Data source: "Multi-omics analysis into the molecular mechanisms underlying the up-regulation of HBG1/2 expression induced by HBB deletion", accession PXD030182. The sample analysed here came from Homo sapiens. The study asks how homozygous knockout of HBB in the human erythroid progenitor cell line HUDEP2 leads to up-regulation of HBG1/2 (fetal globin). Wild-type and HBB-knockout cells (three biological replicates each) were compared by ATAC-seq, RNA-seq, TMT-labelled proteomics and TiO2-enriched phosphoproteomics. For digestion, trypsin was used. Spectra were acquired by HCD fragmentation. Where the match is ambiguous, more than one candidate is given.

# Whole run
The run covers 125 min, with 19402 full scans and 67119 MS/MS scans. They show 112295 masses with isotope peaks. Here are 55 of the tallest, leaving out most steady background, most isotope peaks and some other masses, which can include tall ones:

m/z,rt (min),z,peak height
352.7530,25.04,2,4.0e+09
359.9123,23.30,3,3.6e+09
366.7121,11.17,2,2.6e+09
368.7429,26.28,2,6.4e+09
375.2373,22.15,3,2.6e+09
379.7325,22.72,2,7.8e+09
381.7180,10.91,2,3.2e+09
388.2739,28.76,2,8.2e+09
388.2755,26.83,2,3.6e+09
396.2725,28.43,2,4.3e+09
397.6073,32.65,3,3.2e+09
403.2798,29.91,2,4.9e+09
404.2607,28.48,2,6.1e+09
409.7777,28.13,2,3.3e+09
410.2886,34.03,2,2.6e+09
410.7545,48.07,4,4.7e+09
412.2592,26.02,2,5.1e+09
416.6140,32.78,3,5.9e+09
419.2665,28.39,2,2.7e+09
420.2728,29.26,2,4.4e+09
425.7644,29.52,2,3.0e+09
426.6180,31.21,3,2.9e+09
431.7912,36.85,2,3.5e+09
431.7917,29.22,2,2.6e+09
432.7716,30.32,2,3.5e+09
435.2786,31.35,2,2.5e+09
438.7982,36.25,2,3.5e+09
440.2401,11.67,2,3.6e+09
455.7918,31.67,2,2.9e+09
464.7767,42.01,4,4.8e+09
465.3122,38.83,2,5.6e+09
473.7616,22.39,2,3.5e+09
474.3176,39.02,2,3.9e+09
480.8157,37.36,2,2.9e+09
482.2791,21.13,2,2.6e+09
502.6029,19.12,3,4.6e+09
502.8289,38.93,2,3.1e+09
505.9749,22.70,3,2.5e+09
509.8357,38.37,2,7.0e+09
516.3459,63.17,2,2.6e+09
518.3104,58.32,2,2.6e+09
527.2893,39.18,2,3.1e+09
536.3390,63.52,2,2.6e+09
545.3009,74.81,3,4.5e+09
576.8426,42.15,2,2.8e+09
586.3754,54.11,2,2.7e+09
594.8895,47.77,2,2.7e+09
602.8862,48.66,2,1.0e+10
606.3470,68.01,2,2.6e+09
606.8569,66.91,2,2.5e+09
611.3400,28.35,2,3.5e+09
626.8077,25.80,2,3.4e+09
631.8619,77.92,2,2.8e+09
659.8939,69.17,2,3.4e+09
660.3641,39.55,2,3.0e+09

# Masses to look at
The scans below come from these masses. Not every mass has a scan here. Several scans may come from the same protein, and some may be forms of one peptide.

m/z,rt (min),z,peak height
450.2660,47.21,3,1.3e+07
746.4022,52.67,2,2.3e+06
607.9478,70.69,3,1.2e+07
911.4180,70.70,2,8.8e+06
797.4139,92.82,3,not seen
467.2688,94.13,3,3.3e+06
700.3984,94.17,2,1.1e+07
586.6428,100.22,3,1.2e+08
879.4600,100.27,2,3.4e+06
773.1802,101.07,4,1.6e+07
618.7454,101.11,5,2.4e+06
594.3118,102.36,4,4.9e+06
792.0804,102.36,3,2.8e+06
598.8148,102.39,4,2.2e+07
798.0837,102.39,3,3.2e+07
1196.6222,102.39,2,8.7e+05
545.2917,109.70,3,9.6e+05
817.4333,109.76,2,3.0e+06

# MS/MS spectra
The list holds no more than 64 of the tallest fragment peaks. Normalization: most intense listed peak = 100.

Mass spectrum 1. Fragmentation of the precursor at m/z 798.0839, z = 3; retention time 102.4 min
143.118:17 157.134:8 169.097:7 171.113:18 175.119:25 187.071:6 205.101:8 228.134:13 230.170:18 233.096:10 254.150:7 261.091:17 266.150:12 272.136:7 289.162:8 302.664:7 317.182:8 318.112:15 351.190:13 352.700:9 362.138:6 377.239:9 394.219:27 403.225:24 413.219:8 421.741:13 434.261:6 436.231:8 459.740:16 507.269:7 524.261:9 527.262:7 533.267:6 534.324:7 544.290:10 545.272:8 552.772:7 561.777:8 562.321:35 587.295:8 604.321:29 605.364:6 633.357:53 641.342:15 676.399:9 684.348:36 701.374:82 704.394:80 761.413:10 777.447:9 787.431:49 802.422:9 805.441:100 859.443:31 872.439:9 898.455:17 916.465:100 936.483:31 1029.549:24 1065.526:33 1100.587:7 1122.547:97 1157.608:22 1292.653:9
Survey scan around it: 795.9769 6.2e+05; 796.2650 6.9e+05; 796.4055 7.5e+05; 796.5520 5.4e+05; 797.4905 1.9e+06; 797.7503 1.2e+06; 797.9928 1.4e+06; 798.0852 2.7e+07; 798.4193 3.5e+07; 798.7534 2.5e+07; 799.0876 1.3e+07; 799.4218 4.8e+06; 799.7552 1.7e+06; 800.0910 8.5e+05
Ion assignments: 916.465: y9; 805.441: b6; 1122.547: b9; 701.374: y6; 704.394: b5; 633.357: b4; 787.431: b6-H2O; 684.348: y6-NH3; 562.321: b3; 1065.526: b8; 859.443: y8; 936.483: b7; 604.321: y5; 175.119: y1; 1029.549: y10; 1157.608: y12; 230.170: cleaved tag; 171.113: GI internal; 143.118: GI-CO internal; 898.455: y9-H2O; 261.091: ME internal; 318.112: MEG internal; 228.134: GIG internal; 351.190: y6^2; 266.150: PPA internal; 233.096: TM internal; 777.447: a6; 802.422: y7; 1292.653: b11; 377.239: b1; 676.399: a5; 205.101: TM-CO internal; 587.295: y5-NH3; 436.231: y3; 413.219: PPAF internal; 289.162: y2; 169.097: PA internal; 272.136: y2-NH3; 507.269: y4; 527.262: PPAFN internal; 1100.587: y11; 534.324: a3; 302.664: y5^2; 362.138: TME internal; 605.364: a4; 434.261: b2; 187.071: EG internal
Proposed sequence: [TMT6plex]-FGQAATMEGIGAIGGTPPAFNR
Confidence: confident, 99%

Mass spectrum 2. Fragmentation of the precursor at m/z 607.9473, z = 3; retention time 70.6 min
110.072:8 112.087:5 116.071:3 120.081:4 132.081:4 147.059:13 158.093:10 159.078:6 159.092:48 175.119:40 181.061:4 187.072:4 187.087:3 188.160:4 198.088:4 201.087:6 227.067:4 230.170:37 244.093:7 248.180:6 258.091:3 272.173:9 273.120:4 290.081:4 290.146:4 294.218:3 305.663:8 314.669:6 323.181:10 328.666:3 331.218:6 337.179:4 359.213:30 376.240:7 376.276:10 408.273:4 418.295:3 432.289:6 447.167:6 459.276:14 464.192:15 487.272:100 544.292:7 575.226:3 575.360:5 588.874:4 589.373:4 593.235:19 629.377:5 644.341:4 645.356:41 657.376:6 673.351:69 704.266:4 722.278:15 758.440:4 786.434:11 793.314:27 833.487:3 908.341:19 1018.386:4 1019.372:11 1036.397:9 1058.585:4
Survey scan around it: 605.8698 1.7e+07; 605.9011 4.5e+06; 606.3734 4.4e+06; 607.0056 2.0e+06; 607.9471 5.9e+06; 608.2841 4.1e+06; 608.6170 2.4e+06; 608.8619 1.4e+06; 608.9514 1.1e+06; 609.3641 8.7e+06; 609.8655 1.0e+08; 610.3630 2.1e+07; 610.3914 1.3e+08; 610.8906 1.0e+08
Ion assignments: 487.272: b2; 673.351: b3; 159.092: Imm-W; 645.356: a3; 175.119: y1; 230.170: cleaved tag; 359.213: b1; 793.314: y6; 908.341: y7; 593.235: y4; 464.192: y3; 722.278: y5; 459.276: a2; 1019.372: y8-NH3; 786.434: b4; 158.093: y1-NH3; 1036.397: y8; 244.093: QD internal; 447.167: y3-NH3; 331.218: a1; 159.078: DA-CO internal; 201.087: AE internal; 112.087: Imm-R-NH3; 704.266: y5-H2O; 273.120: y2-NH3; 758.440: a4; 187.072: DA internal; 290.081: C[+71.0371]D internal; 290.146: y2; 1018.386: y8-H2O; 575.226: y4-H2O
Proposed sequence: [+229.1629]-EQWIQDAEEC[+71.0371]DR
Confidence: probable, 90%

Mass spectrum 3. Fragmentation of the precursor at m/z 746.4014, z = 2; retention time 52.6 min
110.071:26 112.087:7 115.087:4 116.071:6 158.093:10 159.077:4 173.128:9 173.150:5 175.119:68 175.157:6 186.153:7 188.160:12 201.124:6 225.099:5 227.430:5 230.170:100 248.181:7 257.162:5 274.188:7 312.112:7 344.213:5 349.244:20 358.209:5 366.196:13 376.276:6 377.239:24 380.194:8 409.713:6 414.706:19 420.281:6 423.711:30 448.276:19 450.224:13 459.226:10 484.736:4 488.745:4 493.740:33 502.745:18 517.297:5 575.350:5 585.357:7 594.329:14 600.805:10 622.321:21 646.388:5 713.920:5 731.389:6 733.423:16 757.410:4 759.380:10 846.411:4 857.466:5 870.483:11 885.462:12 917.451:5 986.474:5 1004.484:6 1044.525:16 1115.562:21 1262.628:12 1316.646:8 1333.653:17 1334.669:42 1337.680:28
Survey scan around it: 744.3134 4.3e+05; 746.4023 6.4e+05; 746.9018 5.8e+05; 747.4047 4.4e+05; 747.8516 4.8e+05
Ion assignments: 230.170: cleaved tag; 175.119: y1; 493.740: b7-H2O^2; 423.711: b5^2; 110.071: Imm-H; 377.239: b1; 1115.562: y10; 622.321: b3; 349.244: a1; 414.706: b5-H2O^2; 448.276: b2; 502.745: b7^2; 733.423: y7; 1044.525: y9; 594.329: a3; 450.224: b6-H2O^2; 870.483: y8; 158.093: y1-NH3; 459.226: b6^2; 600.805: b9-H2O^2; 759.380: b4; 173.128: SL-CO internal; 274.188: y2; 112.087: Imm-R-NH3; 312.112: C[+71.0371]H internal; 420.281: a2; 731.389: a4; 201.124: SL internal; 1004.484: b7; 646.388: y6; 986.474: b7-H2O; 575.350: y5; 358.209: y3-NH3; 257.162: y2-NH3; 917.451: b6; 225.099: HS internal; 159.077: SA internal; 846.411: b5
Proposed sequence: [+229.1629]-FAC[+71.0371]HSASLTVR
Confidence: probable, 90%

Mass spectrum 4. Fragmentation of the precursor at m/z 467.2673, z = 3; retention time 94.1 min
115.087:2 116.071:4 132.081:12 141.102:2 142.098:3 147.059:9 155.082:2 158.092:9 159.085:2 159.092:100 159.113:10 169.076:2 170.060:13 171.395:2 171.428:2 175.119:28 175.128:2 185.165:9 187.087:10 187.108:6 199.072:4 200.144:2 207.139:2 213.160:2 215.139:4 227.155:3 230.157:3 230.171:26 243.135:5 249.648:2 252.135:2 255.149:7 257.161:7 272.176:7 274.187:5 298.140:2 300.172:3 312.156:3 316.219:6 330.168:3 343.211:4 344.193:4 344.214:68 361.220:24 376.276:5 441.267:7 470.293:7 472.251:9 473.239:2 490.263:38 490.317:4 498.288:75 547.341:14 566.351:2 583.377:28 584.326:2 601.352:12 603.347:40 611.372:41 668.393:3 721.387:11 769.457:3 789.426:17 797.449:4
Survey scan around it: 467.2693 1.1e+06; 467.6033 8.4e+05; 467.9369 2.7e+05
Ion assignments: 159.092: Imm-W; 498.288: b3; 344.214: b1; 611.372: b4; 603.347: y5; 490.263: y4; 583.377: a4; 175.119: y1; 230.171: cleaved tag; 361.220: y3; 789.426: y6; 159.113: SV-CO internal; 158.092: y1-NH3; 472.251: y4-H2O; 470.293: a3; 257.161: y2-NH3; 272.176: LW-CO internal; 441.267: b2; 316.219: a1; 187.108: SV internal; 274.187: y2; 243.135: LE internal; 215.139: LE-CO internal; 343.211: y3-H2O; 344.193: y3-NH3; 797.449: b5; 330.168: LES internal; 312.156: LES-H2O internal; 300.172: LW internal; 769.457: a5; 473.239: y4-NH3; 155.082: PG internal
Proposed sequence: [TMT6plex]-NPGLWLESVR
Confidence: confident, 99%

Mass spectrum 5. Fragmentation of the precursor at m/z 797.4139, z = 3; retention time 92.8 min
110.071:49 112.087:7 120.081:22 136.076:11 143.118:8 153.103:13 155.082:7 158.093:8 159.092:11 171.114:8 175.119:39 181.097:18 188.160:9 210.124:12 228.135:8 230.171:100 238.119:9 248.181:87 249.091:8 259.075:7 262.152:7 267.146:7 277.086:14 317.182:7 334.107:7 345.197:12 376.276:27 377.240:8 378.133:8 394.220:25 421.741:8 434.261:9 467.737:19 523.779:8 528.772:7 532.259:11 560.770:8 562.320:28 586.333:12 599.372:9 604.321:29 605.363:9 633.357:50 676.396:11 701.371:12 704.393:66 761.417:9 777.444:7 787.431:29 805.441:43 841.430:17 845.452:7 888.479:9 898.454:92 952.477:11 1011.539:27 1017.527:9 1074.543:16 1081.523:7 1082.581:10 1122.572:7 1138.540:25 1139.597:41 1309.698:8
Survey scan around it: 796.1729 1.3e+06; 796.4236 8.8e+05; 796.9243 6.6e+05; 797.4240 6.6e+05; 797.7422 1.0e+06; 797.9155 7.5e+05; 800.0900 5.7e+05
Compared with scan 1, the neutral mass is about 2.01 Da lighter. The peaks in common include scan 1's b2, b3, b4, b5, b6, y1, y5 and y6.
Ion assignments: 230.171: cleaved tag; 898.454: y9; 704.393: b5; 633.357: b4; 805.441: b6; 1139.597: y12; 175.119: y1; 787.431: b6-H2O; 604.321: y5; 562.320: b3; 1011.539: y10; 1138.540: b9; 120.081: Imm-F; 181.097: T[Dehydrated]P internal; 841.430: y8; 1074.543: b9-CH4SO; 277.086: M[Oxidation]E internal; 153.103: T[Dehydrated]P-CO internal; 701.371: y6; 952.477: b7; 676.396: a5; 1082.581: y11; 888.479: b7-CH4SO; 605.363: a4; 1017.527: b8-CH4SO; 238.119: GT[Dehydrated]P internal; 434.261: b2; 143.118: GI-CO internal; 377.240: b1; 158.093: y1-NH3; 1309.698: y14; 378.133: TM[Oxidation]E internal; 249.091: TM[Oxidation] internal; 171.114: GI internal; 228.135: GIG internal; 777.444: a6; 112.087: Imm-R-NH3; 1122.572: y12-NH3; 259.075: M[Oxidation]E-H2O internal; 334.107: M[Oxidation]EG internal; 1081.523: b8
Proposed sequence: [TMT6plex]-FGQAATM[Oxidation]EGIGAIGGT[Dehydrated]PPAFNR
Confidence: probable, 85%

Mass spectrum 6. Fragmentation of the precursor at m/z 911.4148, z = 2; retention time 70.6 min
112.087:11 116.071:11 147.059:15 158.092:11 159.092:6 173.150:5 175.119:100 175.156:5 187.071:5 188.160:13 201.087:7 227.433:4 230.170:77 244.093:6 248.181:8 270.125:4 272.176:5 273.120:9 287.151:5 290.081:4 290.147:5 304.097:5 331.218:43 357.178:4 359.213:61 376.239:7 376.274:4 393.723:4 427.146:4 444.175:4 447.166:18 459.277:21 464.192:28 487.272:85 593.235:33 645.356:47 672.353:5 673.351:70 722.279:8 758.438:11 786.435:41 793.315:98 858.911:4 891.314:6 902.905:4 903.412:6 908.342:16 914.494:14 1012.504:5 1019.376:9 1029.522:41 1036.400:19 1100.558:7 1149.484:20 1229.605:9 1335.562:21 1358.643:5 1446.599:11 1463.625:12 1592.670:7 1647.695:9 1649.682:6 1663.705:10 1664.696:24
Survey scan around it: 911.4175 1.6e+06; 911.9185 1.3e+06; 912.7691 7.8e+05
The same neutral mass as scan 2, at another charge and at about the same time. Shared peaks include that scan's y1, y2, y3, y4, y5, y6, y7 and y8.
Ion assignments: 175.119: y1; 793.315: y6; 487.272: b2; 230.170: cleaved tag; 673.351: b3; 359.213: b1; 645.356: a3; 331.218: a1; 1029.522: b6; 786.435: b4; 593.235: y4; 464.192: y3; 459.277: a2; 1335.562: y10; 1149.484: y9; 1036.400: y8; 447.166: y3-NH3; 908.342: y7; 914.494: b5; 1463.625: y11; 158.092: y1-NH3; 1446.599: y11-NH3; 112.087: Imm-R-NH3; 758.438: a4; 1019.376: y8-NH3; 1229.605: b8; 273.120: y2-NH3; 722.279: y5; 1100.558: b7; 201.087: AE internal; 903.412: prec-NH3^2 M+1; 891.314: y7-NH3; 159.092: Imm-W; 244.093: QD internal; 304.097: EC[+71.0371] internal; 290.147: y2; 187.071: DA internal; 1358.643: b9; 444.175: QDAE internal; 357.178: IQD internal; 902.905: prec-NH3^2; 290.081: C[+71.0371]D internal
Proposed sequence: [+229.1629]-EQWIQDAEEC[+71.0371]DR
Confidence: probable, 90%

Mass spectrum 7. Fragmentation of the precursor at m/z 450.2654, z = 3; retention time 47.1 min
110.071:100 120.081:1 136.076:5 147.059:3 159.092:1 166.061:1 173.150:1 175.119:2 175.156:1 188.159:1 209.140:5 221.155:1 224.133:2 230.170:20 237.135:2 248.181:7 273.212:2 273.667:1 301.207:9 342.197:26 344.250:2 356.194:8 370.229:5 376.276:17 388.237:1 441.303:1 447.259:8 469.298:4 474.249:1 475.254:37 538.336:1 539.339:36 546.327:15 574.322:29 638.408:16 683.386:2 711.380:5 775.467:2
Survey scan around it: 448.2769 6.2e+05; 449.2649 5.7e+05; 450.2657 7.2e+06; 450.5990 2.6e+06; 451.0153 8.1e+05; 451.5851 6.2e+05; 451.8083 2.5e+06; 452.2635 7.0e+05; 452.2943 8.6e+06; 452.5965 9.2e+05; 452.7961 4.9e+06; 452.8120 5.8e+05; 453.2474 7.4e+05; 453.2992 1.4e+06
Ion assignments: 110.071: Imm-H; 475.254: b2; 539.339: y2; 574.322: b3; 230.170: cleaved tag; 376.276: y1; 638.408: y3; 546.327: a3; 301.207: b1; 356.194: b4^2; 447.259: a2; 209.140: VH-CO internal; 136.076: Imm-Y; 711.380: b4; 237.135: VH internal; 683.386: a4; 273.212: a1; 775.467: y4; 388.237: y4^2
Proposed sequence: [+229.1629]-AC[+71.0371]VHVYK[+229.1629]
Confidence: probable, 90%

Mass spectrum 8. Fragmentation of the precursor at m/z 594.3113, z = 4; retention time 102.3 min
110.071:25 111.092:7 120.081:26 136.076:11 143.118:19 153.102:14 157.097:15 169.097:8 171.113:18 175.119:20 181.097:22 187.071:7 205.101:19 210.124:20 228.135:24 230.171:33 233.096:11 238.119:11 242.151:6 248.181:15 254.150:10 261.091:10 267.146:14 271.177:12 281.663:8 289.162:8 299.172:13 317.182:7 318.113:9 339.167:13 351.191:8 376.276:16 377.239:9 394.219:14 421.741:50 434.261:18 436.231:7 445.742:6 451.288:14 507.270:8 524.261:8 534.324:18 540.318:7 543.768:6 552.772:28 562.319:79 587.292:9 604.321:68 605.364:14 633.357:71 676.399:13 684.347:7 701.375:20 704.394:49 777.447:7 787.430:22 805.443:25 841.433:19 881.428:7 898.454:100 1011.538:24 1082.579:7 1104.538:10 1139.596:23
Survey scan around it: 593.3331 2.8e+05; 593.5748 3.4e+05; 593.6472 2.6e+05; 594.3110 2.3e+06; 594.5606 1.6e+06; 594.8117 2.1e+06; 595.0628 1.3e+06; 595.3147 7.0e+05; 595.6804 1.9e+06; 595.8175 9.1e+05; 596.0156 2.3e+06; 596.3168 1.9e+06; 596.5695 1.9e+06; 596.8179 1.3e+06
Against scan 5, this peptide measures about 16.00 Da lighter. Recurring here: that scan's y1, y5, y6, y8, y9, y10, y11 and y12.
Ion assignments: 898.454: y9; 562.319: b3; 633.357: b4; 604.321: y5; 704.394: b5; 230.171: cleaved tag; 120.081: Imm-F; 805.443: b6; 1011.538: y10; 228.135: GIG internal; 1139.596: y12; 181.097: T[Dehydrated]P internal; 787.430: b6-H2O; 701.375: y6; 175.119: y1; 143.118: GI-CO internal; 841.433: y8; 205.101: TM-CO internal; 434.261: b2; 171.113: GI internal; 534.324: a3; 153.102: T[Dehydrated]P-CO internal; 605.364: a4; 676.399: a5; 299.172: GIGA internal; 233.096: TM internal; 238.119: GT[Dehydrated]P internal; 1104.538: b9-H2O; 261.091: ME internal; 318.113: MEG internal; 377.239: b1; 587.292: y5-NH3; 507.270: y4; 351.191: y6^2; 169.097: PA internal; 289.162: y2; 1082.579: y11; 187.071: EG internal; 777.447: a6; 684.347: y6-NH3; 436.231: y3; 881.428: y9-NH3; 242.151: IGA internal
Proposed sequence: [TMT6plex]-FGQAATMEGIGAIGGT[Dehydrated]PPAFNR
Confidence: probable, 90%

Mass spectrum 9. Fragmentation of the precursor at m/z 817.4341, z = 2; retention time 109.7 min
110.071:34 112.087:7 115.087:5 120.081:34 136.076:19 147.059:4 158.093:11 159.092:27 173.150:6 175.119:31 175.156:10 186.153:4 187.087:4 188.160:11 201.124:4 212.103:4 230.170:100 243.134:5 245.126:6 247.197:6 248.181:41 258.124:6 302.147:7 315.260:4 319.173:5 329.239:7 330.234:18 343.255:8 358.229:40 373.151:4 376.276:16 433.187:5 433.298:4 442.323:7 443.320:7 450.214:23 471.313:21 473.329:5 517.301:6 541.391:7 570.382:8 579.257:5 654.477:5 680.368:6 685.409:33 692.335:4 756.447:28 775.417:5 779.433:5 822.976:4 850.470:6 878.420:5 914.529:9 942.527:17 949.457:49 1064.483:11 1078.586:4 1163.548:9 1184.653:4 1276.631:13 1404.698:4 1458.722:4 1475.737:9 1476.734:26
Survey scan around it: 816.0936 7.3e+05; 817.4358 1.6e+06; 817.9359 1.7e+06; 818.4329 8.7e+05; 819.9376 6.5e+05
Ion assignments: 230.170: cleaved tag; 949.457: y8; 358.229: b1; 685.409: b4; 175.119: y1; 756.447: b5; 159.092: Imm-W; 450.214: y4; 471.313: b2; 330.234: a1; 942.527: b6; 1276.631: y11; 1064.483: y9; 158.093: y1-NH3; 1163.548: y10; 914.529: a6; 570.382: b3; 112.087: Imm-R-NH3; 443.320: a2; 302.147: y3-NH3; 245.126: y2-NH3; 258.124: AW internal; 319.173: y3; 243.134: IE internal; 433.187: y4-NH3; 878.420: y7; 579.257: y5; 1184.653: b8; 373.151: DAW internal; 692.335: y6
Proposed sequence: [TMT6plex]-QLVDAWIEMGSR
Confidence: confident, 99%

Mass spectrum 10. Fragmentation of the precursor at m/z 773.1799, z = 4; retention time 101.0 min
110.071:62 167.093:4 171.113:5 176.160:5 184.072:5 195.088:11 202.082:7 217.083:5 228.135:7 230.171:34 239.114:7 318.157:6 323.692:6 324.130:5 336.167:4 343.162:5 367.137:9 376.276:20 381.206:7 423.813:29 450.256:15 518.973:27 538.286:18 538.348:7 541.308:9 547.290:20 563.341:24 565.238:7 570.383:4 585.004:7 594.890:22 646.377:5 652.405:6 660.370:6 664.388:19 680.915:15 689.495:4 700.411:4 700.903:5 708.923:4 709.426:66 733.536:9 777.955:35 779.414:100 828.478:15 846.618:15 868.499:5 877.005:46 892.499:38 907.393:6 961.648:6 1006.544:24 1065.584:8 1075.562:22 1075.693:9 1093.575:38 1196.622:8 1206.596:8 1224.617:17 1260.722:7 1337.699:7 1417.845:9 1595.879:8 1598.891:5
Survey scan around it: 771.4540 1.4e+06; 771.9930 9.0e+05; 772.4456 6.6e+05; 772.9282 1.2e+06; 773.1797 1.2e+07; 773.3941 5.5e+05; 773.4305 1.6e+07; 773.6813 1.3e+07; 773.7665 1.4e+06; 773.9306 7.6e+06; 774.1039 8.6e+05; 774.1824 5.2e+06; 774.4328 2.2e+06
Ion assignments: 779.414: b5; 709.426: y9^2; 110.071: Imm-H; 877.005: y12^2; 1093.575: b8; 892.499: b6; 777.955: y10^2; 230.171: cleaved tag; 423.813: y3^2; 518.973: y10^3; 1006.544: b7; 563.341: b3; 594.890: y6^2; 1075.562: b8-H2O; 376.276: y1; 664.388: b4; 1224.617: b9; 846.618: y3; 828.478: y11^2; 450.256: b2; 680.915: y8^2; 195.088: HG internal; 1417.845: y9; 1075.693: y5; 733.536: y2; 367.137: HGGD internal; 1196.622: a9; 1206.596: b9-H2O; 1065.584: a8; 565.238: PTHGGD internal; 202.082: NS internal; 585.004: y12^3; 239.114: TH internal; 538.348: y5^2; 1337.699: b10; 228.135: LN internal; 961.648: y4; 652.405: y7^2; 318.157: PTH-H2O internal; 184.072: NS-H2O internal; 868.499: y12-NH3^2; 646.377: b4-H2O; 343.162: DLN internal; 217.083: TD internal; 167.093: HG-CO internal; 336.167: PTH internal
Proposed sequence: [TMT6plex]-GYLTDLNSMIPTHGGDINDIK[TMT6plex]K[TMT6plex]
Confidence: confident, 99%

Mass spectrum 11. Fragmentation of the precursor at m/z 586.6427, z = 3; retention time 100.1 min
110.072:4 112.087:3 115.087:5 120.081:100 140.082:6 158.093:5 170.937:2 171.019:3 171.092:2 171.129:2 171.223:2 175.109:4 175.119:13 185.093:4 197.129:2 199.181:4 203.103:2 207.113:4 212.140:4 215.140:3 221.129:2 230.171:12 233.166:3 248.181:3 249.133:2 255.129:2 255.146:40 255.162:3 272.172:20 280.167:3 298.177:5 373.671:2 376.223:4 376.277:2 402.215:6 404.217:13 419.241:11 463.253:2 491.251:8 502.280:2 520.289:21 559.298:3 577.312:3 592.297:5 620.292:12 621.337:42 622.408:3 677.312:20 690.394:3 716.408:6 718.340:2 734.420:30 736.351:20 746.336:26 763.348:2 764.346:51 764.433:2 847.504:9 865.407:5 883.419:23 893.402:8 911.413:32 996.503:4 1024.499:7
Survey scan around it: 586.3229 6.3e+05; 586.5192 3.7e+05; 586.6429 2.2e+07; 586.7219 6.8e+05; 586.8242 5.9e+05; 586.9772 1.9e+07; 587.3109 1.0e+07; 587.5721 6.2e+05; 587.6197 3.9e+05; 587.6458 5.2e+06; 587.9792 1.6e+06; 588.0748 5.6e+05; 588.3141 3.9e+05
Ion assignments: 120.081: Imm-F; 764.346: b5; 621.337: y5; 255.146: y2-NH3; 911.413: b6; 734.420: y6; 746.336: b5-H2O; 883.419: a6; 520.289: y4; 677.312: b4; 272.172: y2; 736.351: a5; 404.217: b1; 175.119: y1; 230.171: cleaved tag; 620.292: b3; 419.241: y3; 847.504: y7; 491.251: b2; 893.402: b6-H2O; 1024.499: b7; 716.408: y6-H2O; 402.215: y3-NH3; 158.093: y1-NH3; 592.297: a3; 185.093: TT-H2O internal; 376.223: a1; 996.503: a7; 175.109: TT-CO internal; 215.140: LT internal; 112.087: Imm-R-NH3; 463.253: a2; 203.103: TT internal; 502.280: y4-H2O; 197.129: LT-H2O internal
Proposed sequence: [+229.1629]-C[+71.0371]SEGSFLLTTFPR
Confidence: probable, 90%

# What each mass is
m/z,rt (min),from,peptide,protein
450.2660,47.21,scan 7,[+229.1629]-AC[+71.0371]VHVYK[+229.1629],VPS18
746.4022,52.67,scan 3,[+229.1629]-FAC[+71.0371]HSASLTVR,NONO
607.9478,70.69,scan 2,[+229.1629]-EQWIQDAEEC[+71.0371]DR,PRPF6
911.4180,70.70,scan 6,[+229.1629]-EQWIQDAEEC[+71.0371]DR,PRPF6
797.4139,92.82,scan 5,[TMT6plex]-FGQAATM[Oxidation]EGIGAIGGT[Dehydrated]PPAFNR,NONO
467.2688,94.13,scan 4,[TMT6plex]-NPGLWLESVR,PRPF6
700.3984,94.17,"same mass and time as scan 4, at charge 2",[TMT6plex]-NPGLWLESVR,PRPF6
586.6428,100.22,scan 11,[+229.1629]-C[+71.0371]SEGSFLLTTFPR,NONO
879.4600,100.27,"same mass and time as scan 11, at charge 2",[+229.1629]-C[+71.0371]SEGSFLLTTFPR,NONO
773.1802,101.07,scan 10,[TMT6plex]-GYLTDLNSMIPTHGGDINDIK[TMT6plex]K[TMT6plex],PRPF6
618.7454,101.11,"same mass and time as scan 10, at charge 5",[TMT6plex]-GYLTDLNSMIPTHGGDINDIK[TMT6plex]K[TMT6plex],PRPF6
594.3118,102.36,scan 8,[TMT6plex]-FGQAATMEGIGAIGGT[Dehydrated]PPAFNR,NONO
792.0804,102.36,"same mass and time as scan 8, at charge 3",[TMT6plex]-FGQAATMEGIGAIGGT[Dehydrated]PPAFNR,NONO
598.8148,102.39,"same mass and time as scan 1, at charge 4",[TMT6plex]-FGQAATMEGIGAIGGTPPAFNR,NONO
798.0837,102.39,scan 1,[TMT6plex]-FGQAATMEGIGAIGGTPPAFNR,NONO
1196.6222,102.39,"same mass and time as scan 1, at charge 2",[TMT6plex]-FGQAATMEGIGAIGGTPPAFNR,NONO
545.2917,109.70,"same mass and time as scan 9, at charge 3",[TMT6plex]-QLVDAWIEMGSR,VPS18
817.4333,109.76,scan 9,[TMT6plex]-QLVDAWIEMGSR,VPS18

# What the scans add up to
- Scans 1, 3, 5, 8 and 11: 3 peptides of Non-POU domain-containing octamer-binding protein (NONO, Q15233). These scans cover residues 143-153, 208-220 and 435-456 of its 471 residues.
- Scans 2, 4, 6 and 10: 3 peptides of Pre-mRNA-processing factor 6 (PRPF6, O94906). These scans cover residues 272-293, 504-515 and 776-785 of its 941 residues.
- Scans 7 and 9: 2 peptides of Vacuolar protein sorting-associated protein 18 homolog (VPS18, Q9P253). These scans cover residues 609-620 and 712-718 of its 973 residues.